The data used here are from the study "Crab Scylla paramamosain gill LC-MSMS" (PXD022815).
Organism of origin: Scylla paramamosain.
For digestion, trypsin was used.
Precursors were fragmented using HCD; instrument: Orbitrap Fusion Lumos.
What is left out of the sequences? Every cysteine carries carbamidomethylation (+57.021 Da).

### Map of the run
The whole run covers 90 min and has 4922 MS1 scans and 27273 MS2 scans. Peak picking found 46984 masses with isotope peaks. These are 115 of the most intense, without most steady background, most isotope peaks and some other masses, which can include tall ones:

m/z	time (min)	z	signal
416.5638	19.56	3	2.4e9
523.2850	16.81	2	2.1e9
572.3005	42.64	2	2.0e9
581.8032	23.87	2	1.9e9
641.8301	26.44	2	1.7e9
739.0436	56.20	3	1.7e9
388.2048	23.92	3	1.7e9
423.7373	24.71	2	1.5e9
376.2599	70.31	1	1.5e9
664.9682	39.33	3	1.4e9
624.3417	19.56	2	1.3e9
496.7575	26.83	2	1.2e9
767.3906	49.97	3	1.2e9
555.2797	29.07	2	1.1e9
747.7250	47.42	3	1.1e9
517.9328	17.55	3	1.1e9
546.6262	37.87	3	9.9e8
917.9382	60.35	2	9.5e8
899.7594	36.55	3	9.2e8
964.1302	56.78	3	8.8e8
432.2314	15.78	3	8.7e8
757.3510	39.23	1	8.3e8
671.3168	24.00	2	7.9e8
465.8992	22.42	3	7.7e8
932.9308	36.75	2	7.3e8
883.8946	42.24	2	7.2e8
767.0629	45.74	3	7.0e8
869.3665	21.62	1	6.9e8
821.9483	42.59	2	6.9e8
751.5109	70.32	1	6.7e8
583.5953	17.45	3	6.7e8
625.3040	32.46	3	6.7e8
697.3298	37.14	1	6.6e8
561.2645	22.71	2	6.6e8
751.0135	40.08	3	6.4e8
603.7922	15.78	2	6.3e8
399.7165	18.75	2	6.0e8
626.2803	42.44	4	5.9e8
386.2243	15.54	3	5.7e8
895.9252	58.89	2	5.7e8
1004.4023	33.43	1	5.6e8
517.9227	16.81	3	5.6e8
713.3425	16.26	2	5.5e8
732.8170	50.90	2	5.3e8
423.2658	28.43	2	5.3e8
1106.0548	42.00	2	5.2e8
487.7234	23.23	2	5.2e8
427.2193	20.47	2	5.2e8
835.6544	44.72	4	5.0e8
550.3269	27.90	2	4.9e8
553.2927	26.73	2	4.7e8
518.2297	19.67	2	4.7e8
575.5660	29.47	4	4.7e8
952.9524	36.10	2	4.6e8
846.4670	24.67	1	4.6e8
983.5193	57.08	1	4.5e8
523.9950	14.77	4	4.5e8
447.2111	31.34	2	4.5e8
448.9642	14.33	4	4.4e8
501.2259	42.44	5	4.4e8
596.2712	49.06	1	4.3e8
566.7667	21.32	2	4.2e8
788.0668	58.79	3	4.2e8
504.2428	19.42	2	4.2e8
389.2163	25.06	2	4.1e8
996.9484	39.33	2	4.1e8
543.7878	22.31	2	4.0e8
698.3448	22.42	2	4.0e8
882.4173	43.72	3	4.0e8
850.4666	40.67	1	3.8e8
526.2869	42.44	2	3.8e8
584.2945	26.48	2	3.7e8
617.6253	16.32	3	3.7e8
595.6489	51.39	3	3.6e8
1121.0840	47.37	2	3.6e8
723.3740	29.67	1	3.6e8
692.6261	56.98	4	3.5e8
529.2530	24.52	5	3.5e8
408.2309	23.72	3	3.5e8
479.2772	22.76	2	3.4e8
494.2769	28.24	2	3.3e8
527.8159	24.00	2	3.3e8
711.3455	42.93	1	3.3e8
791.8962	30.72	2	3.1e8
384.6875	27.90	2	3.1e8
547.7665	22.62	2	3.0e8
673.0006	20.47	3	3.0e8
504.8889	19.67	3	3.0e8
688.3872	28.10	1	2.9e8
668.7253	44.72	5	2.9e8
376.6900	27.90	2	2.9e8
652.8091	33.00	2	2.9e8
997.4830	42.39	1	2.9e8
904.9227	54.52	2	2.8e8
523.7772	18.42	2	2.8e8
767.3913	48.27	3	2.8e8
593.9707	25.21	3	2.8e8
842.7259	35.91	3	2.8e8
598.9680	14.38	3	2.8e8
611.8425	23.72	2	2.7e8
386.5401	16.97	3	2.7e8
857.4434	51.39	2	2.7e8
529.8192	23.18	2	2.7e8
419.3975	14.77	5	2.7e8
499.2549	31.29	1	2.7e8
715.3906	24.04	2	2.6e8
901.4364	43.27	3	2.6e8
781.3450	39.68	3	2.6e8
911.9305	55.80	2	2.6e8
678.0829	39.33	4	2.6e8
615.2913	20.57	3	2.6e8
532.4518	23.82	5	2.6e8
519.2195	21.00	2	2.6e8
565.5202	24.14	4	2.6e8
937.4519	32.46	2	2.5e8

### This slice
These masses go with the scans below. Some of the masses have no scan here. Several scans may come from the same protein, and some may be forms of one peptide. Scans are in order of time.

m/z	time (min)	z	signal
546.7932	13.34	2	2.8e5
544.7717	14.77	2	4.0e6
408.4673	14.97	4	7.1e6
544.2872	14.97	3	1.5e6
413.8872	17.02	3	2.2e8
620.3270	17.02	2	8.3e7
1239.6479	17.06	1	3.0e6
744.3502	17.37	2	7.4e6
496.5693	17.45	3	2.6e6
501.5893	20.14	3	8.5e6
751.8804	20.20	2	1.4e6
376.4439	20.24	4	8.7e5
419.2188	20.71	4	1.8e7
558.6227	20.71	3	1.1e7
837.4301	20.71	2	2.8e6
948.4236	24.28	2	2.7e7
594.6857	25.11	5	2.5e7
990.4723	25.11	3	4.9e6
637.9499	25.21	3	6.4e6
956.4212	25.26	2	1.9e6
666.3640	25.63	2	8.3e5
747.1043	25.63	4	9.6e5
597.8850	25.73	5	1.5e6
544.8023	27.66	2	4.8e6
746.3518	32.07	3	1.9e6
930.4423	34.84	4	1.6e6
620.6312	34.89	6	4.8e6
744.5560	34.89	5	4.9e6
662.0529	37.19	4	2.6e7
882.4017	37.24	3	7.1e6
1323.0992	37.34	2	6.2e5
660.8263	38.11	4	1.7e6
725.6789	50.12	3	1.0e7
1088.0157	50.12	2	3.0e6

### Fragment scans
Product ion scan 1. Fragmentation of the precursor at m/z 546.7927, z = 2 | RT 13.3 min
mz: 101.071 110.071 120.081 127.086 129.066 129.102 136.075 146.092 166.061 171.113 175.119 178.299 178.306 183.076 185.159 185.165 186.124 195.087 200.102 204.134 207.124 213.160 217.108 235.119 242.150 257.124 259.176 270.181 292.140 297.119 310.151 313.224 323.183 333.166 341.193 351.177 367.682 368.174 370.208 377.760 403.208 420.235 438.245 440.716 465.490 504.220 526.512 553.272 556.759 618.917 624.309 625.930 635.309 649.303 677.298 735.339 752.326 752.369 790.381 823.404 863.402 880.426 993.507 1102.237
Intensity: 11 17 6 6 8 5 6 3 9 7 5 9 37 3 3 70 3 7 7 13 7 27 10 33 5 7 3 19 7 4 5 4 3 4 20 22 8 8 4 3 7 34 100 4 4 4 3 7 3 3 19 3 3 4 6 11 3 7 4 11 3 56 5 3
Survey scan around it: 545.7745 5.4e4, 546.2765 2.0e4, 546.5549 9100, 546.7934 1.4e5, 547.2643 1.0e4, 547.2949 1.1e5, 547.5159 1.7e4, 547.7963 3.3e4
Annotated peaks:
- 101.071: imm(Q)
- 110.071: imm(H)
- 129.066: GA internal
- 129.102: y1-H2O
- 171.113: LG internal
- 185.165: a2
- 186.124: y2-H2O
- 195.087: HG internal
- 200.102: AQ internal
- 204.134: y2
- 207.124: PH-CO internal
- 213.160: b2
- 235.119: PH internal
- 242.150: LGA internal
- 257.124: GAQ internal
- 270.181: b3
- 292.140: PHG internal
- 323.183: y3-H2O
- 341.193: y3
- 367.682: y7-H2O 2+
- 368.174: y7-NH3 2+
- 370.208: LGAQ internal
- 420.235: y4-H2O
- 438.245: y4
- 440.716: y9 2+
- 553.272: y5
- 624.309: y6
- 735.339: y7-NH3
- 752.369: y7
- 823.404: y8
- 863.402: y9-NH3
- 880.426: y9
- 993.507: y10
Rank 1: VLGAQADPHGK (0.99)
Protein: Tyrosinase copper-binding domain-containing protein (O3P69_004988, A0AAW0UDF1)

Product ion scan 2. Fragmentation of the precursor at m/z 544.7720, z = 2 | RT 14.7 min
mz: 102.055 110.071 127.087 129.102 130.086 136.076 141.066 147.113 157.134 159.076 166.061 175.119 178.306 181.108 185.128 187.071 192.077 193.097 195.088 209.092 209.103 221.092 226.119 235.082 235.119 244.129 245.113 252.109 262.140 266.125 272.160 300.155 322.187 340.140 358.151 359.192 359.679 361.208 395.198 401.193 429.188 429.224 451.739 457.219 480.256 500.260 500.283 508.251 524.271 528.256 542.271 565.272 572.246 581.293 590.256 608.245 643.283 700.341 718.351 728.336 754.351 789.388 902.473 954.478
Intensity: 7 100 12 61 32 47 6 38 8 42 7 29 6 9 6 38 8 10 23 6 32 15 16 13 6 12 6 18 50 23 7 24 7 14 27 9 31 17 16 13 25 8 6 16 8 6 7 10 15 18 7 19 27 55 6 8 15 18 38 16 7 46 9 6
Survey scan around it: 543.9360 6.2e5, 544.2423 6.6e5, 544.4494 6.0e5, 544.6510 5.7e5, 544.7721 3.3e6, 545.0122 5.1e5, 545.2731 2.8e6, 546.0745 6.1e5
Annotated peaks:
- 110.071: imm(H)
- 129.102: y1-H2O
- 130.086: y1-NH3
- 136.076: imm(Y)
- 147.113: y1
- 157.134: AI-CO internal
- 159.076: a2
- 181.108: AH-CO internal
- 185.128: AI internal
- 187.071: b2
- 193.097: GY-CO internal
- 195.088: HG internal
- 209.103: AH internal
- 221.092: GY internal
- 244.129: y2-H2O
- 245.113: y2-NH3
- 262.140: y2
- 266.125: AHG internal
- 272.160: a3
- 300.155: b3
- 322.187: IAH internal
- 358.151: HGY internal
- 359.679: y6 2+
- 361.208: y3
- 395.198: y7 2+
- 429.188: AHGY internal
- 451.739: y8 2+
- 457.219: HGYV internal
- 480.256: a5
- 508.251: b5
- 524.271: y4
- 565.272: b6
- 581.293: y5
- 700.341: y6-H2O
- 718.351: y6
- 728.336: b7
- 789.388: y7
- 902.473: y8
Rank 1: DAIAHGYVDK (0.99)
Protein: Tyrosinase copper-binding domain-containing protein (O3P69_004988, A0AAW0UDF1)

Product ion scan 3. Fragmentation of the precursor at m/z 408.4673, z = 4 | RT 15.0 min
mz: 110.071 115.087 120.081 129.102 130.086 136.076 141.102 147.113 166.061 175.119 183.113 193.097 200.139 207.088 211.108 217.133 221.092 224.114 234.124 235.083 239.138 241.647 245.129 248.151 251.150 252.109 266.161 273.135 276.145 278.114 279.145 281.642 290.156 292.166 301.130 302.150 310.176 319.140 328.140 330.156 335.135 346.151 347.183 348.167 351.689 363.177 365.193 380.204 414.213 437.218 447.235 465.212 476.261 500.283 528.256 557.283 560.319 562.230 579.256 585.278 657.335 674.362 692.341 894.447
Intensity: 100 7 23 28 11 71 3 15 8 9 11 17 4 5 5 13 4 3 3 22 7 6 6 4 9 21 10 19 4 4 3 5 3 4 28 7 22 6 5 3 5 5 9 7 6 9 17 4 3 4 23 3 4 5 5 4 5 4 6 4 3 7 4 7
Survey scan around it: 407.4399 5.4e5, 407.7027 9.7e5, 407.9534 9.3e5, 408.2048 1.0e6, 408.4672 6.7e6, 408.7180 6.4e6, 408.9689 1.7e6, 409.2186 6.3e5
Annotated peaks:
- 110.071: imm(H)
- 120.081: imm(F)
- 129.102: y1-H2O
- 130.086: y1-NH3
- 136.076: imm(Y)
- 147.113: y1
- 193.097: GY-CO internal
- 200.139: a2
- 211.108: b2-NH3
- 217.133: PF-CO internal
- 221.092: GY internal
- 224.114: NH-CO internal
- 245.129: PF internal
- 251.150: IH internal
- 252.109: NH internal
- 266.161: HK internal
- 273.135: HY-CO internal
- 278.114: YN internal
- 292.166: y2-H2O
- 301.130: HY internal
- 302.150: PFG internal
- 310.176: y2
- 335.135: GYN internal
- 347.183: b3-H2O
- 348.167: b3-NH3
- 365.193: b3
- 380.204: NHK internal
- 414.213: IHY internal
- 447.235: y3
- 465.212: PFGY internal
- 476.261: b4-NH3
- 528.256: YNIH internal
- 560.319: y4
- 579.256: PFGYN internal
- 657.335: y5-NH3
- 674.362: y5
- 692.341: PFGYNI internal
- 894.447: y7
Rank 1: LNHKPFGYNIHYK (0.99)
Protein: Tyrosinase copper-binding domain-containing protein (O3P69_004988, A0AAW0UDF1)

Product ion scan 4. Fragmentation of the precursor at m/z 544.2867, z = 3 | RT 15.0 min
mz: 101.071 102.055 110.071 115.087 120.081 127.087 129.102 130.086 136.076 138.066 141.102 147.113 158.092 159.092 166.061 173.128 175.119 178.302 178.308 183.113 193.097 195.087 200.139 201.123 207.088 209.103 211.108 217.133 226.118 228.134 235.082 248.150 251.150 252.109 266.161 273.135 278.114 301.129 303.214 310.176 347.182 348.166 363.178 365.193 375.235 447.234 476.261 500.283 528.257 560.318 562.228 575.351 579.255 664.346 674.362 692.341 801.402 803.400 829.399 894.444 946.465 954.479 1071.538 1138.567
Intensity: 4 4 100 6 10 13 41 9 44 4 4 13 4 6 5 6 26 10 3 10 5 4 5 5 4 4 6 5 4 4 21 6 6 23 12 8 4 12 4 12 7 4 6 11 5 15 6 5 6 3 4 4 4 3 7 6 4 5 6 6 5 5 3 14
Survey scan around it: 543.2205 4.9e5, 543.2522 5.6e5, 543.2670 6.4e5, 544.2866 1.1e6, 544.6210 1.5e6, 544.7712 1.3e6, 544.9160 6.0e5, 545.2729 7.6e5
Same neutral mass as scan 3, in a different charge state and at about the same time. Shared peaks include that scan's b3, y1, y2, y3, y4, y5 and y7.
Annotated peaks:
- 110.071: imm(H)
- 120.081: imm(F)
- 129.102: y1-H2O
- 130.086: y1-NH3
- 136.076: imm(Y)
- 147.113: y1
- 200.139: a2
- 211.108: b2-NH3
- 228.134: b2
- 251.150: IH internal
- 252.109: NH internal
- 266.161: HK internal
- 273.135: HY-CO internal
- 278.114: YN internal
- 301.129: HY internal
- 310.176: y2
- 347.182: b3-H2O
- 348.166: b3-NH3
- 365.193: b3
- 447.234: y3
- 476.261: b4-NH3
- 528.257: YNIH internal
- 560.318: y4
- 579.255: PFGYN internal
- 674.362: y5
- 692.341: PFGYNI internal
- 894.444: y7
- 1071.538: b9
- 1138.567: y9
Rank 1: LNHKPFGYNIHYK (0.99)
Protein: Tyrosinase copper-binding domain-containing protein (O3P69_004988, A0AAW0UDF1)

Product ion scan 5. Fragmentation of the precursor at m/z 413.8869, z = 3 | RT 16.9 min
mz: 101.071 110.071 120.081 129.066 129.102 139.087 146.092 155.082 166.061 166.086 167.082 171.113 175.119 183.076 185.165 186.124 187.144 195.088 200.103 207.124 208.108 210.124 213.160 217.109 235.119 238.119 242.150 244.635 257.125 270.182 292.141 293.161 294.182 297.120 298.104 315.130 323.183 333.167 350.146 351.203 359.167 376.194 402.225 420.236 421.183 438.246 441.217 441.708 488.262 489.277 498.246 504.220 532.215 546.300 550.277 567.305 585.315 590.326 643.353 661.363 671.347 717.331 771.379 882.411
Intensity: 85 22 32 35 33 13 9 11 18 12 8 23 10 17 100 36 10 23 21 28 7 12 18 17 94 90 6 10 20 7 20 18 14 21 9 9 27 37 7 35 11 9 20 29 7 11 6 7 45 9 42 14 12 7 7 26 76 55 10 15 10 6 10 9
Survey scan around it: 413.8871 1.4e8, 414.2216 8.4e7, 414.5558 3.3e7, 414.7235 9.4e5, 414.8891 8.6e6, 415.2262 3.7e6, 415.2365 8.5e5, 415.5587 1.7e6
Compared with scan 1, the neutral mass is about 147.07 Da heavier. Recurring here: that scan's b2 and b3. Moved by the same mass: that scan's y2 to 351.203 (y3 here), y3 to 488.262 (y4 here), y4 to 585.315 (y5 here), y6 to 771.379 (y7 here).
Annotated peaks:
- 101.071: imm(Q)
- 110.071: imm(H)
- 120.081: imm(F)
- 166.086: y1
- 185.165: a2
- 213.160: b2
- 242.150: LGA internal
- 244.635: y4 2+
- 257.125: GAQ internal
- 270.182: b3
- 292.141: PHG internal
- 293.161: y5 2+
- 294.182: y2
- 315.130: QAD internal
- 323.183: HGK internal
- 350.146: DPH internal
- 351.203: y3
- 420.236: PHGK internal
- 421.183: ADPH internal
- 441.217: y8-H2O 2+
- 441.708: y8-NH3 2+
- 488.262: y4
- 585.315: y5
- 771.379: y7
- 882.411: y8-NH3
Rank 1: VLGAQADPHGKF (0.99)
Protein: Tyrosinase copper-binding domain-containing protein (O3P69_004988, A0AAW0UDF1)

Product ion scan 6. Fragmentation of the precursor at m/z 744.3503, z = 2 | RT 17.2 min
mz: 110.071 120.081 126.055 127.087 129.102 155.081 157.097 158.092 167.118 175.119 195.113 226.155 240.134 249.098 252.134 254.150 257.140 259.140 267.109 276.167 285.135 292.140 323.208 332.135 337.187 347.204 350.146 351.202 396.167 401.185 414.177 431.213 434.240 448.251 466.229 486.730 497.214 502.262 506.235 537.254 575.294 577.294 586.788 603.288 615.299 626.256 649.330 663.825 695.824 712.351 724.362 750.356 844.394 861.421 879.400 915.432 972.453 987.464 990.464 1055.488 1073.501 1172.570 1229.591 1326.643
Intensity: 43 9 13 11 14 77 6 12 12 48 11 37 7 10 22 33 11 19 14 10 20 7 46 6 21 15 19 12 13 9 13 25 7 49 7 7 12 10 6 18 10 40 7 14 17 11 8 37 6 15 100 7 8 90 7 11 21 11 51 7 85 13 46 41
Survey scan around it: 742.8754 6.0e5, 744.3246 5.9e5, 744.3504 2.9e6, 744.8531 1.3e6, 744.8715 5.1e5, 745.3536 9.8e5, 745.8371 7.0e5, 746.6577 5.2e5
Annotated peaks:
- 110.071: imm(H)
- 120.081: imm(F)
- 127.087: PG-CO internal
- 129.102: GV-CO internal
- 155.081: PG internal
- 157.097: GV internal
- 158.092: y1-NH3
- 167.118: a2
- 175.119: y1
- 195.113: b2
- 249.098: EH-H2O internal
- 252.134: b3
- 254.150: PGV internal
- 257.140: HF-CO internal
- 259.140: y2-NH3
- 267.109: EH internal
- 276.167: y2
- 285.135: HF internal
- 323.208: a4
- 347.204: y3
- 351.202: b4
- 396.167: EHF-H2O internal
- 401.185: PGVM(ox) internal
- 414.177: EHF internal
- 431.213: y7 2+
- 434.240: b5-CH4SO
- 448.251: y4
- 486.730: y8-H2O 2+
- 577.294: y5
- 663.825: y12-CH4SO 2+
- 695.824: y12 2+
- 712.351: p-CH4SO 2+
- 724.362: y6
- 844.394: y7-NH3
- 861.421: y7
- 972.453: y8-H2O
- 990.464: y8
- 1073.501: y9-CH4SO
- 1172.570: y10-CH4SO
- 1229.591: y11-CH4SO
- 1326.643: y12-CH4SO
Rank 1: PPGVM(ox)EHFETATR (0.99)
Protein: Tyrosinase copper-binding domain-containing protein (O3P69_004988, A0AAW0UDF1)

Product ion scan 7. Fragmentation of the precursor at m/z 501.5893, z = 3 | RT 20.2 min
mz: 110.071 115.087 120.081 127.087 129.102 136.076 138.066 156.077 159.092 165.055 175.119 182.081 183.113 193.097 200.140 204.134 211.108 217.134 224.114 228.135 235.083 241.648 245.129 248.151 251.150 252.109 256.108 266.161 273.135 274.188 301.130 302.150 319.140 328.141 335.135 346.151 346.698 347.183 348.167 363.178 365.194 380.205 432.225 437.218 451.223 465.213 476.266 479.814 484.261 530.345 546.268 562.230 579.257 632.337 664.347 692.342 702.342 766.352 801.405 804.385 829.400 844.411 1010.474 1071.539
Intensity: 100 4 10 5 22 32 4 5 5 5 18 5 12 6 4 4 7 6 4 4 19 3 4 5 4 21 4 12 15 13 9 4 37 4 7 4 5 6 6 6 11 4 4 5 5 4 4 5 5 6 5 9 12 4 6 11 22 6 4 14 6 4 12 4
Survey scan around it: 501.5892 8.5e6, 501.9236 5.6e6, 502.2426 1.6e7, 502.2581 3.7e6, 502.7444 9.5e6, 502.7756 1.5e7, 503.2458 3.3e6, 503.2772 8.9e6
Against scan 4, this peptide measures about 128.09 Da lighter. Recurring here: that scan's b2, b3 and b9. Shifted by that mass: scan 4's y2 to 182.081 (y1 here), y3 to 319.140 (y2 here), y4 to 432.225 (y3 here), y5 to 546.268 (y4 here), y7 to 766.352 (y6 here).
Annotated peaks:
- 110.071: imm(H)
- 120.081: imm(F)
- 136.076: imm(Y)
- 182.081: y1
- 200.140: a2
- 211.108: b2-NH3
- 217.134: PF-CO internal
- 224.114: NH-CO internal
- 228.135: b2
- 245.129: PF internal
- 251.150: IH internal
- 252.109: NH internal
- 266.161: HK internal
- 301.130: y2-H2O
- 302.150: PFG internal
- 319.140: y2
- 335.135: GYN internal
- 347.183: b3-H2O
- 348.167: b3-NH3
- 365.194: b3
- 380.205: NHK internal
- 432.225: y3
- 465.213: PFGY internal
- 476.266: b4-NH3
- 546.268: y4
- 579.257: PFGYN internal
- 692.342: PFGYNI internal
- 766.352: y6
- 1010.474: y8
- 1071.539: b9
Rank 1: LNHKPFGYNIHY (0.99)
Protein: Tyrosinase copper-binding domain-containing protein (O3P69_004988, A0AAW0UDF1)

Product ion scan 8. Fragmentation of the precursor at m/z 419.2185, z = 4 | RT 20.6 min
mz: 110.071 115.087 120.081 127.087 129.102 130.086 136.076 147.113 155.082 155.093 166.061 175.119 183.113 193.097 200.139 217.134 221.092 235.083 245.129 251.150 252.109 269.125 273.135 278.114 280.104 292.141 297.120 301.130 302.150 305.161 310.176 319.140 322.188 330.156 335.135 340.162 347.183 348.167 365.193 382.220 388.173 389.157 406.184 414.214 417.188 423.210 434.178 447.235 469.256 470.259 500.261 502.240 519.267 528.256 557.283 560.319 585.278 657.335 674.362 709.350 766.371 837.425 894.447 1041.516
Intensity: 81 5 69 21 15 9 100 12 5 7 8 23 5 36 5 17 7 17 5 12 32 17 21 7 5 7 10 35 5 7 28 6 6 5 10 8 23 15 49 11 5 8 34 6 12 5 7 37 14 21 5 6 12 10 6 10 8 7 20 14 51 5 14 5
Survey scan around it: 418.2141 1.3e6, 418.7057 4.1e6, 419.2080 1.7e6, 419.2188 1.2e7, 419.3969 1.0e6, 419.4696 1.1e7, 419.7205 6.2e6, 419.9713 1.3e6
Against scan 3, this peptide measures about 43.00 Da heavier. Recurring here: scan 3's b3, y1, y2, y3, y4, y5 and y7.
Annotated peaks:
- 110.071: imm(H)
- 120.081: imm(F)
- 129.102: y1-H2O
- 130.086: y1-NH3
- 136.076: imm(Y)
- 147.113: y1
- 193.097: GY-CO internal
- 200.139: a2
- 217.134: PF-CO internal
- 221.092: GY internal
- 245.129: PF internal
- 251.150: IH internal
- 252.109: NH internal
- 273.135: HY-CO internal
- 278.114: YN internal
- 301.130: HY internal
- 302.150: PFG internal
- 310.176: y2
- 335.135: GYN internal
- 347.183: b3-H2O
- 348.167: b3-NH3
- 365.193: b3
- 414.214: IHY internal
- 423.210: NHK(carb) internal
- 447.235: y3
- 519.267: b4-NH3
- 528.256: YNIH internal
- 560.319: y4
- 657.335: y5-NH3
- 674.362: y5
- 837.425: p 2+
- 894.447: y7
- 1041.516: y8
Rank 1: LNHK(carb)PFGYNIHYK (0.90)
Protein: Tyrosinase copper-binding domain-containing protein (O3P69_004988, A0AAW0UDF1)

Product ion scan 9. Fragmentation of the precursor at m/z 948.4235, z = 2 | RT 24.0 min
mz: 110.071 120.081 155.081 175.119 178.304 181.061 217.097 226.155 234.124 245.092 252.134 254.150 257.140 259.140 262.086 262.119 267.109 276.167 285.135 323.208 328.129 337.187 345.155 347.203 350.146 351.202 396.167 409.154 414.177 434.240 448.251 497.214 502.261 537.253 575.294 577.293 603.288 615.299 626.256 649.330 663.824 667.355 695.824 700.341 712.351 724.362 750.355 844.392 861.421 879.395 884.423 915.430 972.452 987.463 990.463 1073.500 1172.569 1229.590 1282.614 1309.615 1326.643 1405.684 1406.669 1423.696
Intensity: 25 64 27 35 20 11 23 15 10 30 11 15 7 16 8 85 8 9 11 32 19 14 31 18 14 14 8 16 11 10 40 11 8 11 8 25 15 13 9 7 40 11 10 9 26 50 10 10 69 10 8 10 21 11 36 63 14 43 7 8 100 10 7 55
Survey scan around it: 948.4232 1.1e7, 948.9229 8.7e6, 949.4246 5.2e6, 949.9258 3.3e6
Against scan 6, this peptide measures about 408.15 Da heavier. Shared peaks include scan 6's y2, y3, y4, y5, y6, y7, y8 and y12 2+.
Annotated peaks:
- 110.071: imm(H)
- 120.081: imm(F)
- 155.081: PG internal
- 175.119: y1
- 234.124: a2
- 245.092: b2-NH3
- 252.134: PPG internal
- 254.150: PGV internal
- 257.140: HF-CO internal
- 259.140: y2-NH3
- 262.086: NM(ox) internal
- 262.119: b2
- 267.109: EH internal
- 276.167: y2
- 285.135: HF internal
- 345.155: b3-CH4SO
- 347.203: y3
- 351.202: PPGV internal
- 396.167: EHF-H2O internal
- 409.154: b3
- 414.177: EHF internal
- 448.251: y4
- 577.293: y5
- 663.824: y12-CH4SO 2+
- 695.824: y12 2+
- 724.362: y6
- 844.392: y7-NH3
- 861.421: y7
- 972.452: y8-H2O
- 990.463: y8
- 1073.500: y9-CH4SO
- 1172.569: y10-CH4SO
- 1229.590: y11-CH4SO
- 1326.643: y12-CH4SO
- 1423.696: y13-CH4SO
Rank 1: FNM(ox)PPGVM(ox)EHFETATR (0.98)
Protein: Tyrosinase copper-binding domain-containing protein (O3P69_004988, A0AAW0UDF1)

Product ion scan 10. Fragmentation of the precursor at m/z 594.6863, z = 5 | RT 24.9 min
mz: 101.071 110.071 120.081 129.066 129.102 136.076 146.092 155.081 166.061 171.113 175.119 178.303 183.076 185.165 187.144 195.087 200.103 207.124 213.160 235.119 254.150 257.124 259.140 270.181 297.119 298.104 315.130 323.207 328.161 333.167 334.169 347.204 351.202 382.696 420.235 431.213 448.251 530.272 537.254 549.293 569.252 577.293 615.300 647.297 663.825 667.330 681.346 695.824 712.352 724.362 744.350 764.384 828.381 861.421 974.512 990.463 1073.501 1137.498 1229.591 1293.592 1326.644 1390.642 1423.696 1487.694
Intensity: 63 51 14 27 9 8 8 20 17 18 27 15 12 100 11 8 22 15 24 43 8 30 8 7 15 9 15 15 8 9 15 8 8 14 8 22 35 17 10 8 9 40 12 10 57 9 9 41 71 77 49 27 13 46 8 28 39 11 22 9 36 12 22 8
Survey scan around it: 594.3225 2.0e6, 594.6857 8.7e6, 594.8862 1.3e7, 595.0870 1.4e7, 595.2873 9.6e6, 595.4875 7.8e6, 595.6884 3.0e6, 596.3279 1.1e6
Against scan 9, this peptide measures about 1073.56 Da heavier. The peaks in common include that scan's y1, y3, y4, y5, y6, y7, y8 and y12 2+.
Annotated peaks:
- 101.071: imm(Q)
- 110.071: imm(H)
- 120.081: imm(F)
- 129.066: GA internal
- 155.081: PG internal
- 171.113: LG internal
- 175.119: y1
- 185.165: a2
- 195.087: HG internal
- 200.103: AQ internal
- 207.124: PH-CO internal
- 213.160: b2
- 235.119: PH internal
- 254.150: PGV internal
- 257.124: GAQ internal
- 259.140: y2-NH3
- 270.181: b3
- 315.130: QAD internal
- 323.207: b4-H2O
- 328.161: GAQA internal
- 347.204: y3
- 351.202: PPGV internal
- 420.235: PHGK internal
- 431.213: y7 2+
- 448.251: y4
- 537.254: y9-CH4SO 2+
- 569.252: y9 2+
- 577.293: y5
- 615.300: y11-CH4SO 2+
- 647.297: y11 2+
- 663.825: y12-CH4SO 2+
- 681.346: PHGKFN internal
- 695.824: y12 2+
- 712.352: y13-CH4SO 2+
- 724.362: y6
- 744.350: y13 2+
- 861.421: y7
- 990.463: y8
- 1073.501: y9-CH4SO
- 1137.498: y9
- 1229.591: y11-CH4SO
- 1293.592: y11
- 1326.644: y12-CH4SO
- 1390.642: y12
- 1423.696: y13-CH4SO
- 1487.694: y13
Rank 1: VLGAQADPHGKFNM(ox)PPGVM(ox)EHFETATR (0.99)
Protein: Tyrosinase copper-binding domain-containing protein (O3P69_004988, A0AAW0UDF1)

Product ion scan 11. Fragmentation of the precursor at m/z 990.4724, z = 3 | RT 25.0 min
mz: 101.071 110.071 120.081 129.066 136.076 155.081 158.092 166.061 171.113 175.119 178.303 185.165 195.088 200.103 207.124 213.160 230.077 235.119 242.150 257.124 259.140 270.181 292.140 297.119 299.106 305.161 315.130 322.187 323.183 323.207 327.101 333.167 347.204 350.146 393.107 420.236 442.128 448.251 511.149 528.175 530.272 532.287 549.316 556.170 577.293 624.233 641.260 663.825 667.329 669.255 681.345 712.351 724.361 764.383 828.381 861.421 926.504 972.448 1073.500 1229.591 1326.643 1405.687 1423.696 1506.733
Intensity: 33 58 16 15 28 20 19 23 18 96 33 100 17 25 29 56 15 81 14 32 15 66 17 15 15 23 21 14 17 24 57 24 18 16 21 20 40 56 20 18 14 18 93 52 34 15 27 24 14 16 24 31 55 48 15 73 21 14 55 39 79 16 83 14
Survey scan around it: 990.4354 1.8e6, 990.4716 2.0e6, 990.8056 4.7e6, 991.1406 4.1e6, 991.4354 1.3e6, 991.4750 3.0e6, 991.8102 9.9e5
The same neutral mass as scan 10, in a different charge state and at about the same time. Shared peaks include that scan's b2, b3, y1, y3, y4, y5, y6 and y7.
Annotated peaks:
- 101.071: imm(Q)
- 110.071: imm(H)
- 120.081: imm(F)
- 158.092: y1-NH3
- 175.119: y1
- 185.165: a2
- 213.160: b2
- 242.150: LGA internal
- 257.124: GAQ internal
- 259.140: y2-NH3
- 270.181: b3
- 292.140: PHG internal
- 315.130: QAD internal
- 323.183: HGK internal
- 323.207: b4-H2O
- 347.204: y3
- 350.146: DPH internal
- 420.236: PHGK internal
- 448.251: y4
- 577.293: y5
- 681.345: PHGKFN internal
- 724.361: y6
- 861.421: y7
- 972.448: y8-H2O
- 1073.500: y9-CH4SO
- 1229.591: y11-CH4SO
- 1326.643: y12-CH4SO
- 1423.696: y13-CH4SO
Rank 1: VLGAQADPHGKFNM(ox)PPGVM(ox)EHFETATR (0.90)
Protein: Tyrosinase copper-binding domain-containing protein (O3P69_004988, A0AAW0UDF1)

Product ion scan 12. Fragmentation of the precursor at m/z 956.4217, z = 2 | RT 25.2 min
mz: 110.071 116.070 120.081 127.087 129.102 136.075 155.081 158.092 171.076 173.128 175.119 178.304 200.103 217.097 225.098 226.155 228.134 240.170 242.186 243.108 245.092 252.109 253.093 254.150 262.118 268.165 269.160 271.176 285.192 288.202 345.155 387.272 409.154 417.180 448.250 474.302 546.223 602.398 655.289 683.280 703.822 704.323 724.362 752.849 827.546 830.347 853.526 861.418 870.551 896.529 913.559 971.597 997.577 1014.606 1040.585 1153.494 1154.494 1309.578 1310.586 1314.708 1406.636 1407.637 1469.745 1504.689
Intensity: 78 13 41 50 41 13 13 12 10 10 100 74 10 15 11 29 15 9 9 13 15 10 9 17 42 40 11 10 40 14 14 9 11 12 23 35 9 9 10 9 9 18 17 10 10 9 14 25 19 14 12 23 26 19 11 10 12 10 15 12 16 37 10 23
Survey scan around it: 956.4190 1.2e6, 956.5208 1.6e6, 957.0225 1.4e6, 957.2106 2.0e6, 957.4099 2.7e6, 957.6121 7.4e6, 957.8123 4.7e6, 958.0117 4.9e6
Against scan 9, the neutral mass is about 16.00 Da heavier. Shared peaks include that scan's b2, b3, y1, y4, y6 and y7. Shifted by that mass, divided by the ion's charge: scan 9's y12 2+ to 703.822.
Annotated peaks:
- 110.071: imm(H)
- 120.081: imm(F)
- 158.092: y1-NH3
- 175.119: y1
- 245.092: b2-NH3
- 254.150: PGV internal
- 262.118: b2
- 345.155: b3-CH4SO
- 409.154: b3
- 417.180: PGVM(diox) internal
- 448.250: y4
- 546.223: PGVM(diox)E internal
- 655.289: y11 2+
- 683.280: PGVM(diox)EH internal
- 703.822: y12 2+
- 724.362: y6
- 861.418: y7
- 1153.494: y9
- 1154.494: y9 isotope
- 1309.578: y11
- 1310.586: y11 isotope
- 1406.636: y12
Rank 1: FNM(ox)PPGVM(diox)EHFETATR (0.90)
Protein: Tyrosinase copper-binding domain-containing protein (O3P69_004988, A0AAW0UDF1)

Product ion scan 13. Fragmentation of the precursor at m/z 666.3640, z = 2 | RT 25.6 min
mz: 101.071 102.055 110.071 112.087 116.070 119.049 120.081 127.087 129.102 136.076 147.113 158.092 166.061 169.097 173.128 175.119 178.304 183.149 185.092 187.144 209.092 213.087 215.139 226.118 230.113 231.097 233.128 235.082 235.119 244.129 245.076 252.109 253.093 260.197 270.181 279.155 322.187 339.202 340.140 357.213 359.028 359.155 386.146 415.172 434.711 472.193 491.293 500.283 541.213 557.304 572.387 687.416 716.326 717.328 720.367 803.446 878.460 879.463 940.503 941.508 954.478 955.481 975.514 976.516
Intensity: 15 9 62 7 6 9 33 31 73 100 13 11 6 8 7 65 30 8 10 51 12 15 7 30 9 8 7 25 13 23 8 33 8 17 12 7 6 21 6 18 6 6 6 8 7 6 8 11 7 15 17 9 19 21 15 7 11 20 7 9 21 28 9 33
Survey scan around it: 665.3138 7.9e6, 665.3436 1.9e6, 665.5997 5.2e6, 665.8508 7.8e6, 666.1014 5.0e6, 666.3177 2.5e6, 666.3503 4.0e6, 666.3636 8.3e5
Annotated peaks:
- 129.102: y1-H2O
- 136.076: imm(Y)
- 147.113: y1
- 226.118: b2-H2O
- 244.129: b2
- 260.197: y2
- 339.202: b3-H2O
- 357.213: b3
- 359.155: TAAD internal
- 878.460: y8
- 975.514: y9
Rank 1: DKLPPYTAADLK (0.90)
Protein: Tyrosinase copper-binding domain-containing protein (O3P69_004988, A0AAW0UDF1)

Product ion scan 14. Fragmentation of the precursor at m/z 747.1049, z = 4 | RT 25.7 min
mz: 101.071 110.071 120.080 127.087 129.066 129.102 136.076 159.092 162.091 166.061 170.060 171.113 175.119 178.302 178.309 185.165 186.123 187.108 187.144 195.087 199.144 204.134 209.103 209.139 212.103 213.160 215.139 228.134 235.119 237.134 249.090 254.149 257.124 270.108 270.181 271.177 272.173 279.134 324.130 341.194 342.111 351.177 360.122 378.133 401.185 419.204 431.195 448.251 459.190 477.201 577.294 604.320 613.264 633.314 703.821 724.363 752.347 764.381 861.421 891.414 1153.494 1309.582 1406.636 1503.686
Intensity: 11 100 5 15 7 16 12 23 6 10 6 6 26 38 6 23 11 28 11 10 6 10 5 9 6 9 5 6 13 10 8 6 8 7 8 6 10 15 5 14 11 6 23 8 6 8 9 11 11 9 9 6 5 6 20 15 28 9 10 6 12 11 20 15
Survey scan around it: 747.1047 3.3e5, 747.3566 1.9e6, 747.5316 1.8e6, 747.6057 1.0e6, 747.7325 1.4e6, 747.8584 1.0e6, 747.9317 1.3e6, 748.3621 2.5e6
Annotated peaks:
- 101.071: imm(Q)
- 110.071: imm(H)
- 120.080: imm(F)
- 175.119: y1
- 185.165: a2
- 213.160: b2
- 254.149: PGV internal
- 257.124: GAQ internal
- 270.181: b3
- 448.251: y4
- 577.294: y5
- 703.821: y12 2+
- 724.363: y6
- 752.347: y13 2+
- 861.421: y7
- 1153.494: y9
- 1309.582: y11
- 1406.636: y12
- 1503.686: y13
Rank 1: VLGAQADPHGKFNM(ox)PPGVM(diox)EHFETATR (0.40)
Protein: Tyrosinase copper-binding domain-containing protein (O3P69_004988, A0AAW0UDF1), if the peptide is right

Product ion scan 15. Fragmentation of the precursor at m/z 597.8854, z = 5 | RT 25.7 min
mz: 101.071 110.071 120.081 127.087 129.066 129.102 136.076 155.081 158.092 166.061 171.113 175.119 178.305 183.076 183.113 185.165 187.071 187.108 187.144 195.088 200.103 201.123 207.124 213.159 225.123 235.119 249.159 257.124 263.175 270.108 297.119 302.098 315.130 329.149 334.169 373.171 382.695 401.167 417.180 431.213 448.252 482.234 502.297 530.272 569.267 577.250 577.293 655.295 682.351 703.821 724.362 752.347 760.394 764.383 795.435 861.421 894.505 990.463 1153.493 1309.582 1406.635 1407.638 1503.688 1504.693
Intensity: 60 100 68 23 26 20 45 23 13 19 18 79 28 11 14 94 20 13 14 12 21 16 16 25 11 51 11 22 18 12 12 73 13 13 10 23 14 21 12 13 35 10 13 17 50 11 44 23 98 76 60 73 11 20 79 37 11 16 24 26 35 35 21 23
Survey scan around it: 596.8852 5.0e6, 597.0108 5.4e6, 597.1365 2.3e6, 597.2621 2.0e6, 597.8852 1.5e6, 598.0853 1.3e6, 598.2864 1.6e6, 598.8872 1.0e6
Annotated peaks:
- 101.071: imm(Q)
- 110.071: imm(H)
- 120.081: imm(F)
- 127.087: PG-CO internal
- 129.066: GA internal
- 155.081: PG internal
- 158.092: y1-NH3
- 171.113: LG internal
- 175.119: y1
- 185.165: a2
- 187.071: AD internal
- 195.088: HG internal
- 200.103: AQ internal
- 207.124: PH-CO internal
- 213.159: b2
- 235.119: PH internal
- 257.124: GAQ internal
- 315.130: QAD internal
- 417.180: PGVM(diox) internal
- 431.213: y7 2+
- 448.252: y4
- 577.250: y9 2+
- 577.293: y5
- 655.295: y11 2+
- 703.821: y12 2+
- 724.362: y6
- 752.347: y13 2+
- 861.421: y7
- 990.463: y8
- 1153.493: y9
- 1309.582: y11
- 1406.635: y12
- 1407.638: y12 isotope
- 1503.688: y13
- 1504.693: y13 isotope
Rank 1: VLGAQADPHGKFNM(ox)PPGVM(diox)EHFETATR (0.40)
Protein: Tyrosinase copper-binding domain-containing protein (O3P69_004988, A0AAW0UDF1), if the peptide is right

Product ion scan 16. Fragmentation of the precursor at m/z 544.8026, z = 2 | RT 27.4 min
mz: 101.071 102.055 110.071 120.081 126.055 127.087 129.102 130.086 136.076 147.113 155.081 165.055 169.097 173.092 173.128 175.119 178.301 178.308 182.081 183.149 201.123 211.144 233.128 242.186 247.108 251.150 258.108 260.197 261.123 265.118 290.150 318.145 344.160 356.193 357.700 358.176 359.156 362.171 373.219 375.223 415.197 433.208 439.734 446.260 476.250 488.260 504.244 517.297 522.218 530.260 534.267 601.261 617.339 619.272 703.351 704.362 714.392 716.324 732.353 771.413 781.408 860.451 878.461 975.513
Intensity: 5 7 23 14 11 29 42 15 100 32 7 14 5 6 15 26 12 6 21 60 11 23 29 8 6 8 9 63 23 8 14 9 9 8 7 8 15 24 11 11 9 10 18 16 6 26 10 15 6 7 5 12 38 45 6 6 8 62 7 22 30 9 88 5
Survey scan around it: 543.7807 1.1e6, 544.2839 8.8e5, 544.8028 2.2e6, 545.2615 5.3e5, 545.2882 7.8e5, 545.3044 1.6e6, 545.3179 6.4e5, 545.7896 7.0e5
Against scan 13, the neutral mass is about 243.12 Da lighter. Shared peaks include that scan's y1, y2, y8 and y9.
Annotated peaks:
- 129.102: y1-H2O
- 130.086: y1-NH3
- 136.076: imm(Y)
- 147.113: y1
- 155.081: TA-H2O internal
- 173.092: TA internal
- 183.149: a2
- 211.144: b2
- 233.128: PY-CO internal
- 242.186: y2-H2O
- 247.108: YT-H2O internal
- 258.108: AAD internal
- 260.197: y2
- 261.123: PY internal
- 265.118: YT internal
- 344.160: PYT-H2O internal
- 358.176: PPY internal
- 359.156: TAAD internal
- 362.171: PYT internal
- 375.223: y3
- 433.208: PYTA internal
- 439.734: y8 2+
- 446.260: y4
- 488.260: y9 2+
- 504.244: PYTAA internal
- 517.297: y5
- 530.260: PPYTA internal
- 619.272: PYTAAD internal
- 781.408: y7
- 860.451: y8-H2O
- 878.461: y8
- 975.513: y9
Rank 1: LPPYTAADLK (0.99)
Protein: Tyrosinase copper-binding domain-containing protein (O3P69_004988, A0AAW0UDF1)

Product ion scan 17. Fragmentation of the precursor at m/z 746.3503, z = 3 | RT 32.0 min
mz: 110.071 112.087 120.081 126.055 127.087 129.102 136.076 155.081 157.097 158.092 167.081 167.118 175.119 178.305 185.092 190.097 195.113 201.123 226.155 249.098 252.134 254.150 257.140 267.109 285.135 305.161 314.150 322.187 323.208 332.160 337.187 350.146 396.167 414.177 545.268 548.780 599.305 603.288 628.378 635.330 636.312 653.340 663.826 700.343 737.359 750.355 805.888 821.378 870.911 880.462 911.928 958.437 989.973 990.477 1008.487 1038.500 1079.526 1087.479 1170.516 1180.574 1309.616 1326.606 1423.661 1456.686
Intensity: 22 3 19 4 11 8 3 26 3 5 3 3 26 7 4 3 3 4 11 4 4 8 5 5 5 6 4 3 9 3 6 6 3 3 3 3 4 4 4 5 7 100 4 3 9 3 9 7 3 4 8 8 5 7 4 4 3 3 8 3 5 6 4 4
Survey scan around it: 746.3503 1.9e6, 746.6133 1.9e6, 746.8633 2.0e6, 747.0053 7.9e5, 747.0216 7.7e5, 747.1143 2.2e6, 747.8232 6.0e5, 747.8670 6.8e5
Relative to scan 6, this peptide measures about 749.34 Da heavier. Recurring here: scan 6's b2, b3 and y1. Moved by the same mass, divided by the ion's charge: scan 6's y7 2+ to 805.888 (y13 2+ here).
Annotated peaks:
- 110.071: imm(H)
- 112.087: imm(R-NH3)
- 120.081: imm(F)
- 127.087: PG-CO internal
- 129.102: GV-CO internal
- 155.081: PG internal
- 157.097: GV internal
- 158.092: y1-NH3
- 167.081: PS-H2O internal
- 167.118: a2
- 175.119: y1
- 185.092: PS internal
- 195.113: b2
- 249.098: EH-H2O internal
- 252.134: b3
- 254.150: PGV internal
- 257.140: HF-CO internal
- 267.109: EH internal
- 285.135: HF internal
- 305.161: y2-NH3
- 314.150: PSF-H2O internal
- 322.187: y2
- 332.160: PSF internal
- 396.167: EHF-H2O internal
- 414.177: EHF internal
- 548.780: y9 2+
- 599.305: y10 2+
- 635.330: y5-H2O
- 636.312: y5-NH3
- 653.340: y5
- 663.826: y11 2+
- 700.343: b7-CH4SO
- 737.359: y12 2+
- 750.355: y6-H2O
- 805.888: y13 2+
- 958.437: b17 2+
- 1008.487: y8-NH3
- 1079.526: y9-NH3
- 1180.574: y10-NH3
- 1309.616: y11-NH3
- 1456.686: y12-NH3
Rank 1: PPGVM(ox)EHFETATRDPSFFR (0.99)
Protein: Tyrosinase copper-binding domain-containing protein (O3P69_004988, A0AAW0UDF1)

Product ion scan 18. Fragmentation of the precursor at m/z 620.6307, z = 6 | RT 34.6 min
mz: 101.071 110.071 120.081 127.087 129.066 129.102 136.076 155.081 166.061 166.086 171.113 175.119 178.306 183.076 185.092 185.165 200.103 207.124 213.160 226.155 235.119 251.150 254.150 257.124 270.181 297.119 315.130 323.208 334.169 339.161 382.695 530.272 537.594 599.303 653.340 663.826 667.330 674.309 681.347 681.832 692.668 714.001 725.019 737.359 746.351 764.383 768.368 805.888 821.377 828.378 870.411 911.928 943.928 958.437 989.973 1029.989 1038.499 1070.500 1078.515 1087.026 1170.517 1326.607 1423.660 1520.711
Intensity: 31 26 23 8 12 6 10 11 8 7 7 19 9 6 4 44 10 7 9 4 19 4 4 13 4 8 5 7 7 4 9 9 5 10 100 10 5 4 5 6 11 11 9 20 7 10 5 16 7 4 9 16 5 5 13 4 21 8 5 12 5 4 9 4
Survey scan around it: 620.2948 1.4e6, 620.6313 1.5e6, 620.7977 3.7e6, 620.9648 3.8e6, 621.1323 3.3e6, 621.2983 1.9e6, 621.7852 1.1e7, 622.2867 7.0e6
Relative to scan 11, this peptide measures about 749.35 Da heavier. Recurring here: that scan's b2, b3 and y1.
Annotated peaks:
- 101.071: imm(Q)
- 110.071: imm(H)
- 120.081: imm(F)
- 127.087: PG-CO internal
- 129.066: GA internal
- 155.081: PG internal
- 171.113: LG internal
- 175.119: y1
- 185.092: PS internal
- 185.165: a2
- 200.103: AQ internal
- 207.124: PH-CO internal
- 213.160: b2
- 235.119: PH internal
- 254.150: PGV internal
- 257.124: GAQ internal
- 270.181: b3
- 315.130: QAD internal
- 323.208: b4-H2O
- 537.594: y13 3+
- 599.303: y10 2+
- 653.340: y5
- 663.826: y11 2+
- 681.347: PHGKFN internal
- 714.001: y18 3+
- 737.359: y12 2+
- 746.351: y19 3+
- 768.368: y6
- 805.888: y13 2+
- 870.411: y14 2+
- 911.928: y15-CH4SO 2+
- 943.928: y15 2+
- 1038.499: y18-CH4SO 2+
- 1070.500: y18 2+
Rank 1: VLGAQADPHGKFNM(ox)PPGVM(ox)EHFETATRDPSFFR (0.90)
Protein: Tyrosinase copper-binding domain-containing protein (O3P69_004988, A0AAW0UDF1)

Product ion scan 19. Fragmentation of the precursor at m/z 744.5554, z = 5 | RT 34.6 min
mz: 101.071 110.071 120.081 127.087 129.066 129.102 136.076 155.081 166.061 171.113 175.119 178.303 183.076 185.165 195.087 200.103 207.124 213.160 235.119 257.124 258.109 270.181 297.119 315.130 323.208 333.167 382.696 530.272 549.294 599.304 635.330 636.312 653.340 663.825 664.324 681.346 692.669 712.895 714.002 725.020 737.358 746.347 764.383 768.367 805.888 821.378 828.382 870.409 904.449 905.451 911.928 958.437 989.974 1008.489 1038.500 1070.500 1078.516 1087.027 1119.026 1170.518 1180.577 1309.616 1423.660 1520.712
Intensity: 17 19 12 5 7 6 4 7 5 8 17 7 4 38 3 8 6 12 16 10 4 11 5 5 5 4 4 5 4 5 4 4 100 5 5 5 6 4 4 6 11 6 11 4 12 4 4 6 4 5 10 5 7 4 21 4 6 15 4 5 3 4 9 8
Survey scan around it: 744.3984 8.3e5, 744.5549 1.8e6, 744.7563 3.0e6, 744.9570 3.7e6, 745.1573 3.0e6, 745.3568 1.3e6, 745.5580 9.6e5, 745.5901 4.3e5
The same neutral mass as scan 18, at another charge and at about the same time. The peaks in common include scan 18's y10 2+, y11 2+, y12 2+, y13 2+, y14 2+, y18 2+, y18 3+ and y19 3+.
Annotated peaks:
- 101.071: imm(Q)
- 110.071: imm(H)
- 120.081: imm(F)
- 127.087: PG-CO internal
- 129.066: GA internal
- 155.081: PG internal
- 171.113: LG internal
- 175.119: y1
- 185.165: a2
- 195.087: HG internal
- 200.103: AQ internal
- 207.124: PH-CO internal
- 213.160: b2
- 235.119: PH internal
- 257.124: GAQ internal
- 270.181: b3
- 315.130: QAD internal
- 323.208: b4-H2O
- 599.304: y10 2+
- 635.330: y5-H2O
- 636.312: y5-NH3
- 653.340: y5
- 663.825: y11 2+
- 664.324: y11 2+ isotope
- 681.346: PHGKFN internal
- 714.002: y18 3+
- 737.358: y12 2+
- 746.347: y19 3+
- 768.367: y6
- 805.888: y13 2+
- 870.409: y14 2+
- 1008.489: y8-NH3
- 1038.500: y18-CH4SO 2+
- 1070.500: y18 2+
- 1087.027: y19-CH4SO 2+
- 1119.026: y19 2+
- 1180.577: y10-NH3
- 1309.616: y11-NH3
Rank 1: VLGAQADPHGKFNM(ox)PPGVM(ox)EHFETATRDPSFFR (0.90)
Protein: Tyrosinase copper-binding domain-containing protein (O3P69_004988, A0AAW0UDF1)

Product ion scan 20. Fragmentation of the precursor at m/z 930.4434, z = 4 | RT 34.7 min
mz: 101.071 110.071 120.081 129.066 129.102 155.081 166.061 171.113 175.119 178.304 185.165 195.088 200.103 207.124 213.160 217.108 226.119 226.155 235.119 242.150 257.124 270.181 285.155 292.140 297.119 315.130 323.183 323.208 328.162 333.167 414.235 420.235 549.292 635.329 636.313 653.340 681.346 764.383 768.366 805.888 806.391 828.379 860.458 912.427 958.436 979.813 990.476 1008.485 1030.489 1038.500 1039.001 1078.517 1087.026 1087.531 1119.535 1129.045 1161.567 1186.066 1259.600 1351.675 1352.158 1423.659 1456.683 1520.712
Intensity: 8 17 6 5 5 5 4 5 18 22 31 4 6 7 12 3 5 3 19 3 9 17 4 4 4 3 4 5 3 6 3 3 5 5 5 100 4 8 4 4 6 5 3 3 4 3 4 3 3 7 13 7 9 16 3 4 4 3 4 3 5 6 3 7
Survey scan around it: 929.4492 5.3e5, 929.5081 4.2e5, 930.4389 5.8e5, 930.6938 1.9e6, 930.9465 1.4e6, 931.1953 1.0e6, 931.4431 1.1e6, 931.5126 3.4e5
Same neutral mass as scan 19, at another charge and at about the same time. Recurring here: scan 19's b2, b3, y1, y5, y6 and y13 2+.
Annotated peaks:
- 101.071: imm(Q)
- 110.071: imm(H)
- 120.081: imm(F)
- 129.066: GA internal
- 155.081: PG internal
- 171.113: LG internal
- 175.119: y1
- 185.165: a2
- 195.088: HG internal
- 200.103: AQ internal
- 207.124: PH-CO internal
- 213.160: b2
- 235.119: PH internal
- 242.150: LGA internal
- 257.124: GAQ internal
- 270.181: b3
- 292.140: PHG internal
- 315.130: QAD internal
- 323.183: HGK internal
- 323.208: b4-H2O
- 328.162: GAQA internal
- 420.235: PHGK internal
- 635.329: y5-H2O
- 636.313: y5-NH3
- 653.340: y5
- 681.346: PHGKFN internal
- 768.366: y6
- 805.888: y13 2+
- 806.391: y13 2+ isotope
- 990.476: b19 2+
- 1008.485: y8-NH3
- 1456.683: y12-NH3
Rank 1: VLGAQADPHGKFNM(ox)PPGVM(ox)EHFETATRDPSFFR (0.55)
Protein: Tyrosinase copper-binding domain-containing protein (O3P69_004988, A0AAW0UDF1), if the peptide is right

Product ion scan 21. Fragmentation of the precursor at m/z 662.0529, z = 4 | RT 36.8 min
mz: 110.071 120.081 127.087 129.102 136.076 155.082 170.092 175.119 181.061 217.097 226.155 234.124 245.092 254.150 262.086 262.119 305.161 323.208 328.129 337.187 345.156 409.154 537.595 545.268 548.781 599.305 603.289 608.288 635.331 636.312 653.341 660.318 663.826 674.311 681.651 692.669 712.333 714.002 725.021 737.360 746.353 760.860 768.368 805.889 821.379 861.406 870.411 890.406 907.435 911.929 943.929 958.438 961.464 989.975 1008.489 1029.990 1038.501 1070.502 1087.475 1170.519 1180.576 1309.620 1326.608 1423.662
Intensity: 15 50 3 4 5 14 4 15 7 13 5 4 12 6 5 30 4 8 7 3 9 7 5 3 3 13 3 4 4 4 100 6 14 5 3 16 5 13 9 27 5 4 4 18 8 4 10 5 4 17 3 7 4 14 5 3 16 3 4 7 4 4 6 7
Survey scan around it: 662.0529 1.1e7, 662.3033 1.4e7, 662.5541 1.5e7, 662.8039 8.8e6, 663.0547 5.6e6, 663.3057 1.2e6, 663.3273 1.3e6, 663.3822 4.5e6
Compared with scan 17, this peptide measures about 408.15 Da heavier. Shared peaks include scan 17's y1, y5, y9 2+, y10 2+, y11 2+, y12 2+ and y13 2+.
Annotated peaks:
- 110.071: imm(H)
- 120.081: imm(F)
- 127.087: PG-CO internal
- 155.082: PG internal
- 175.119: y1
- 234.124: a2
- 245.092: b2-NH3
- 254.150: PGV internal
- 262.086: NM(ox) internal
- 262.119: b2
- 305.161: y2-NH3
- 345.156: b3-CH4SO
- 409.154: b3
- 537.595: y13 3+
- 548.781: y9 2+
- 599.305: y10 2+
- 635.331: y5-H2O
- 636.312: y5-NH3
- 653.341: y5
- 663.826: y11 2+
- 681.651: y17 3+
- 714.002: y18 3+
- 737.360: y12 2+
- 746.353: y19 3+
- 768.368: y6
- 805.889: y13 2+
- 861.406: y14-H2O 2+
- 870.411: y14 2+
- 907.435: y7-NH3
- 911.929: y15-CH4SO 2+
- 943.929: y15 2+
- 1008.489: y8-NH3
- 1038.501: y18-CH4SO 2+
- 1070.502: y18 2+
- 1180.576: y10-NH3
- 1309.620: y11-NH3
Rank 1: FNM(ox)PPGVM(ox)EHFETATRDPSFFR (0.99)
Protein: Tyrosinase copper-binding domain-containing protein (O3P69_004988, A0AAW0UDF1)

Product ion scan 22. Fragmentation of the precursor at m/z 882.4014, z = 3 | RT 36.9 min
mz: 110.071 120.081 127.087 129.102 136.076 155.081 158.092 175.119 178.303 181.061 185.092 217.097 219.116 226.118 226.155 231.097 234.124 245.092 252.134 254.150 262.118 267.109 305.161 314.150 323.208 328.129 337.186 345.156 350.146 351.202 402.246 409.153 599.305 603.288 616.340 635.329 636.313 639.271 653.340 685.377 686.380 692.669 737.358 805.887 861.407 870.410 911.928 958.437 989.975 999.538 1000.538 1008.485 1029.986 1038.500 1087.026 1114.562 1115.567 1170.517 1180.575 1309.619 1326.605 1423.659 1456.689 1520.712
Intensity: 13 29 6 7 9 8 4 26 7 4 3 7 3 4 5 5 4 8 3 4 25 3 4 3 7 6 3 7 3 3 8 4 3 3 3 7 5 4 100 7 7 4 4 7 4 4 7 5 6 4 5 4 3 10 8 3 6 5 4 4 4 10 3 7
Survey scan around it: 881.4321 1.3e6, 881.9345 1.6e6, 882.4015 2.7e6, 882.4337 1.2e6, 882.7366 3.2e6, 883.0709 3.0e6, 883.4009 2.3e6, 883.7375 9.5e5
The same neutral mass as scan 21, in a different charge state and at about the same time. Shared peaks include that scan's b2, b3, y1, y5, y10 2+, y12 2+, y13 2+ and y14 2+.
Annotated peaks:
- 110.071: imm(H)
- 120.081: imm(F)
- 127.087: PG-CO internal
- 155.081: PG internal
- 158.092: y1-NH3
- 175.119: y1
- 185.092: PS internal
- 231.097: ET internal
- 234.124: a2
- 245.092: b2-NH3
- 252.134: PPG internal
- 254.150: PGV internal
- 262.118: b2
- 267.109: EH internal
- 305.161: y2-NH3
- 345.156: b3-CH4SO
- 351.202: PPGV internal
- 409.153: b3
- 599.305: y10 2+
- 635.329: y5-H2O
- 636.313: y5-NH3
- 653.340: y5
- 737.358: y12 2+
- 805.887: y13 2+
- 861.407: y14-H2O 2+
- 870.410: y14 2+
- 1008.485: y8-NH3
- 1180.575: y10-NH3
- 1309.619: y11-NH3
- 1456.689: y12-NH3
Rank 1: FNM(ox)PPGVM(ox)EHFETATRDPSFFR (0.90)
Protein: Tyrosinase copper-binding domain-containing protein (O3P69_004988, A0AAW0UDF1)

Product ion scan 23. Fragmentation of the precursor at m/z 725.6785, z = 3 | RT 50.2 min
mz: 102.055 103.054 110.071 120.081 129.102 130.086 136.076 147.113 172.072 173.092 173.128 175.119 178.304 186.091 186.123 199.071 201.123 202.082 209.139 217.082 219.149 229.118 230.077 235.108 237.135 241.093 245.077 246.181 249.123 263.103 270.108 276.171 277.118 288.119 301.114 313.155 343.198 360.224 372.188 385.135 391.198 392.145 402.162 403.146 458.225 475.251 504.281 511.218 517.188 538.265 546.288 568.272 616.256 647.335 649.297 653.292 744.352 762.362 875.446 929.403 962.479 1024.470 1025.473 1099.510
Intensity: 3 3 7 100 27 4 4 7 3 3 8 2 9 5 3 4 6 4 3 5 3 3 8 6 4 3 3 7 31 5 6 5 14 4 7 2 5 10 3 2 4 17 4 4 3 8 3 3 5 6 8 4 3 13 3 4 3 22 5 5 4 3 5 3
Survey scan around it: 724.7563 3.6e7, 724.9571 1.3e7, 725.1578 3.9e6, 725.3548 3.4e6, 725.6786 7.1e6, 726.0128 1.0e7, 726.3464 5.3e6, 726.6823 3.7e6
Annotated peaks:
- 102.055: imm(E)
- 120.081: imm(F)
- 129.102: y1-H2O
- 130.086: y1-NH3
- 147.113: y1
- 172.072: GN internal
- 173.092: TA internal
- 173.128: SL-CO internal
- 199.071: DT-H2O internal
- 201.123: SL internal
- 202.082: NS internal
- 217.082: DT internal
- 229.118: DL internal
- 230.077: DN internal
- 235.108: DF-CO internal
- 245.077: ED internal
- 246.181: y2
- 249.123: a2
- 263.103: DF internal
- 270.108: DTA-H2O internal
- 276.171: FK internal
- 277.118: b2
- 288.119: DTA internal
- 301.114: ADN internal
- 343.198: y3-NH3
- 360.224: y3
- 372.188: LGNS internal
- 391.198: DFK internal
- 392.145: b3
- 402.162: TADN internal
- 403.146: DTAD internal
- 458.225: y4-NH3
- 475.251: y4
- 504.281: KFDL internal
- 538.265: DFKF internal
- 546.288: y5
- 647.335: y6
- 649.297: b5-H2O
- 744.352: y7-H2O
- 762.362: y7
- 875.446: y8
- 929.403: b7
- 962.479: y9
- 1024.470: b8-H2O
- 1099.510: b9
Rank 1: FEDFKFDLGNSLDTADNVK (0.99)
Protein: Tyrosinase copper-binding domain-containing protein (O3P69_004988, A0AAW0UDF1)

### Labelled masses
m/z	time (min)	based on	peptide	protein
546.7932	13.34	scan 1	VLGAQADPHGK	Tyrosinase copper-binding domain-containing protein (A0AAW0UDF1)
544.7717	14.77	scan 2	DAIAHGYVDK	Tyrosinase copper-binding domain-containing protein (A0AAW0UDF1)
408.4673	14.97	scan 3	LNHKPFGYNIHYK	Tyrosinase copper-binding domain-containing protein (A0AAW0UDF1)
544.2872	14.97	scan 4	LNHKPFGYNIHYK	Tyrosinase copper-binding domain-containing protein (A0AAW0UDF1)
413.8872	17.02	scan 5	VLGAQADPHGKF	Tyrosinase copper-binding domain-containing protein (A0AAW0UDF1)
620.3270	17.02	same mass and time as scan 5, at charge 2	VLGAQADPHGKF	Tyrosinase copper-binding domain-containing protein (A0AAW0UDF1)
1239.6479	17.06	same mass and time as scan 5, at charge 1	VLGAQADPHGKF	Tyrosinase copper-binding domain-containing protein (A0AAW0UDF1)
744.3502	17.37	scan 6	PPGVM(ox)EHFETATR	Tyrosinase copper-binding domain-containing protein (A0AAW0UDF1)
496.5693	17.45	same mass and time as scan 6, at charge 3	PPGVM(ox)EHFETATR	Tyrosinase copper-binding domain-containing protein (A0AAW0UDF1)
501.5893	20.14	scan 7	LNHKPFGYNIHY	Tyrosinase copper-binding domain-containing protein (A0AAW0UDF1)
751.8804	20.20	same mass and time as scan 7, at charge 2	LNHKPFGYNIHY	Tyrosinase copper-binding domain-containing protein (A0AAW0UDF1)
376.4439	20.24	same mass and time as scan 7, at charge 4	LNHKPFGYNIHY	Tyrosinase copper-binding domain-containing protein (A0AAW0UDF1)
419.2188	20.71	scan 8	LNHK(carb)PFGYNIHYK	Tyrosinase copper-binding domain-containing protein (A0AAW0UDF1)
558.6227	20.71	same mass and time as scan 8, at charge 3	LNHK(carb)PFGYNIHYK	Tyrosinase copper-binding domain-containing protein (A0AAW0UDF1)
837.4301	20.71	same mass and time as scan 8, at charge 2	LNHK(carb)PFGYNIHYK	Tyrosinase copper-binding domain-containing protein (A0AAW0UDF1)
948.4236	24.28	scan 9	FNM(ox)PPGVM(ox)EHFETATR	Tyrosinase copper-binding domain-containing protein (A0AAW0UDF1)
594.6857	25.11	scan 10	VLGAQADPHGKFNM(ox)PPGVM(ox)EHFETATR	Tyrosinase copper-binding domain-containing protein (A0AAW0UDF1)
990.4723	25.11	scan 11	VLGAQADPHGKFNM(ox)PPGVM(ox)EHFETATR	Tyrosinase copper-binding domain-containing protein (A0AAW0UDF1)
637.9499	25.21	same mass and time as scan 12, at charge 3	FNM(ox)PPGVM(diox)EHFETATR	Tyrosinase copper-binding domain-containing protein (A0AAW0UDF1)
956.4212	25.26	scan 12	FNM(ox)PPGVM(diox)EHFETATR	Tyrosinase copper-binding domain-containing protein (A0AAW0UDF1)
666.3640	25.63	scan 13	DKLPPYTAADLK	Tyrosinase copper-binding domain-containing protein (A0AAW0UDF1)
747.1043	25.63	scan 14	VLGAQADPHGKFNM(ox)PPGVM(diox)EHFETATR (only a guess)	Tyrosinase copper-binding domain-containing protein (A0AAW0UDF1), if the peptide is right
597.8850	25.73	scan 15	VLGAQADPHGKFNM(ox)PPGVM(diox)EHFETATR (only a guess)	Tyrosinase copper-binding domain-containing protein (A0AAW0UDF1), if the peptide is right
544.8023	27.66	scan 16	LPPYTAADLK	Tyrosinase copper-binding domain-containing protein (A0AAW0UDF1)
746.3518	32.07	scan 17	PPGVM(ox)EHFETATRDPSFFR	Tyrosinase copper-binding domain-containing protein (A0AAW0UDF1)
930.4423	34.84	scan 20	VLGAQADPHGKFNM(ox)PPGVM(ox)EHFETATRDPSFFR (uncertain)	Tyrosinase copper-binding domain-containing protein (A0AAW0UDF1), if the peptide is right
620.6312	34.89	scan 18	VLGAQADPHGKFNM(ox)PPGVM(ox)EHFETATRDPSFFR	Tyrosinase copper-binding domain-containing protein (A0AAW0UDF1)
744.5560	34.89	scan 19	VLGAQADPHGKFNM(ox)PPGVM(ox)EHFETATRDPSFFR	Tyrosinase copper-binding domain-containing protein (A0AAW0UDF1)
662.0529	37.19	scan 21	FNM(ox)PPGVM(ox)EHFETATRDPSFFR	Tyrosinase copper-binding domain-containing protein (A0AAW0UDF1)
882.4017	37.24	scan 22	FNM(ox)PPGVM(ox)EHFETATRDPSFFR	Tyrosinase copper-binding domain-containing protein (A0AAW0UDF1)
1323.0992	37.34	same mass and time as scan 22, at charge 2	FNM(ox)PPGVM(ox)EHFETATRDPSFFR	Tyrosinase copper-binding domain-containing protein (A0AAW0UDF1)
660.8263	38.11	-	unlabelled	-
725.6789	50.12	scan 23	FEDFKFDLGNSLDTADNVK	Tyrosinase copper-binding domain-containing protein (A0AAW0UDF1)
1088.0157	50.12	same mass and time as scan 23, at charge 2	FEDFKFDLGNSLDTADNVK	Tyrosinase copper-binding domain-containing protein (A0AAW0UDF1)

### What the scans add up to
- Scans 1, 2, 3, 4, 5, 6, 7, 8, 9, 10, 11, 12, 13, 16, 17, 18, 19, 21, 22 and 23: 14 peptides of Tyrosinase copper-binding domain-containing protein (O3P69_004988, A0AAW0UDF1). These scans cover residues 311-320, 363-395, 409-420, 438-456 and 467-479 of its 834 residues. Scans 14, 15 and 20 may belong here too.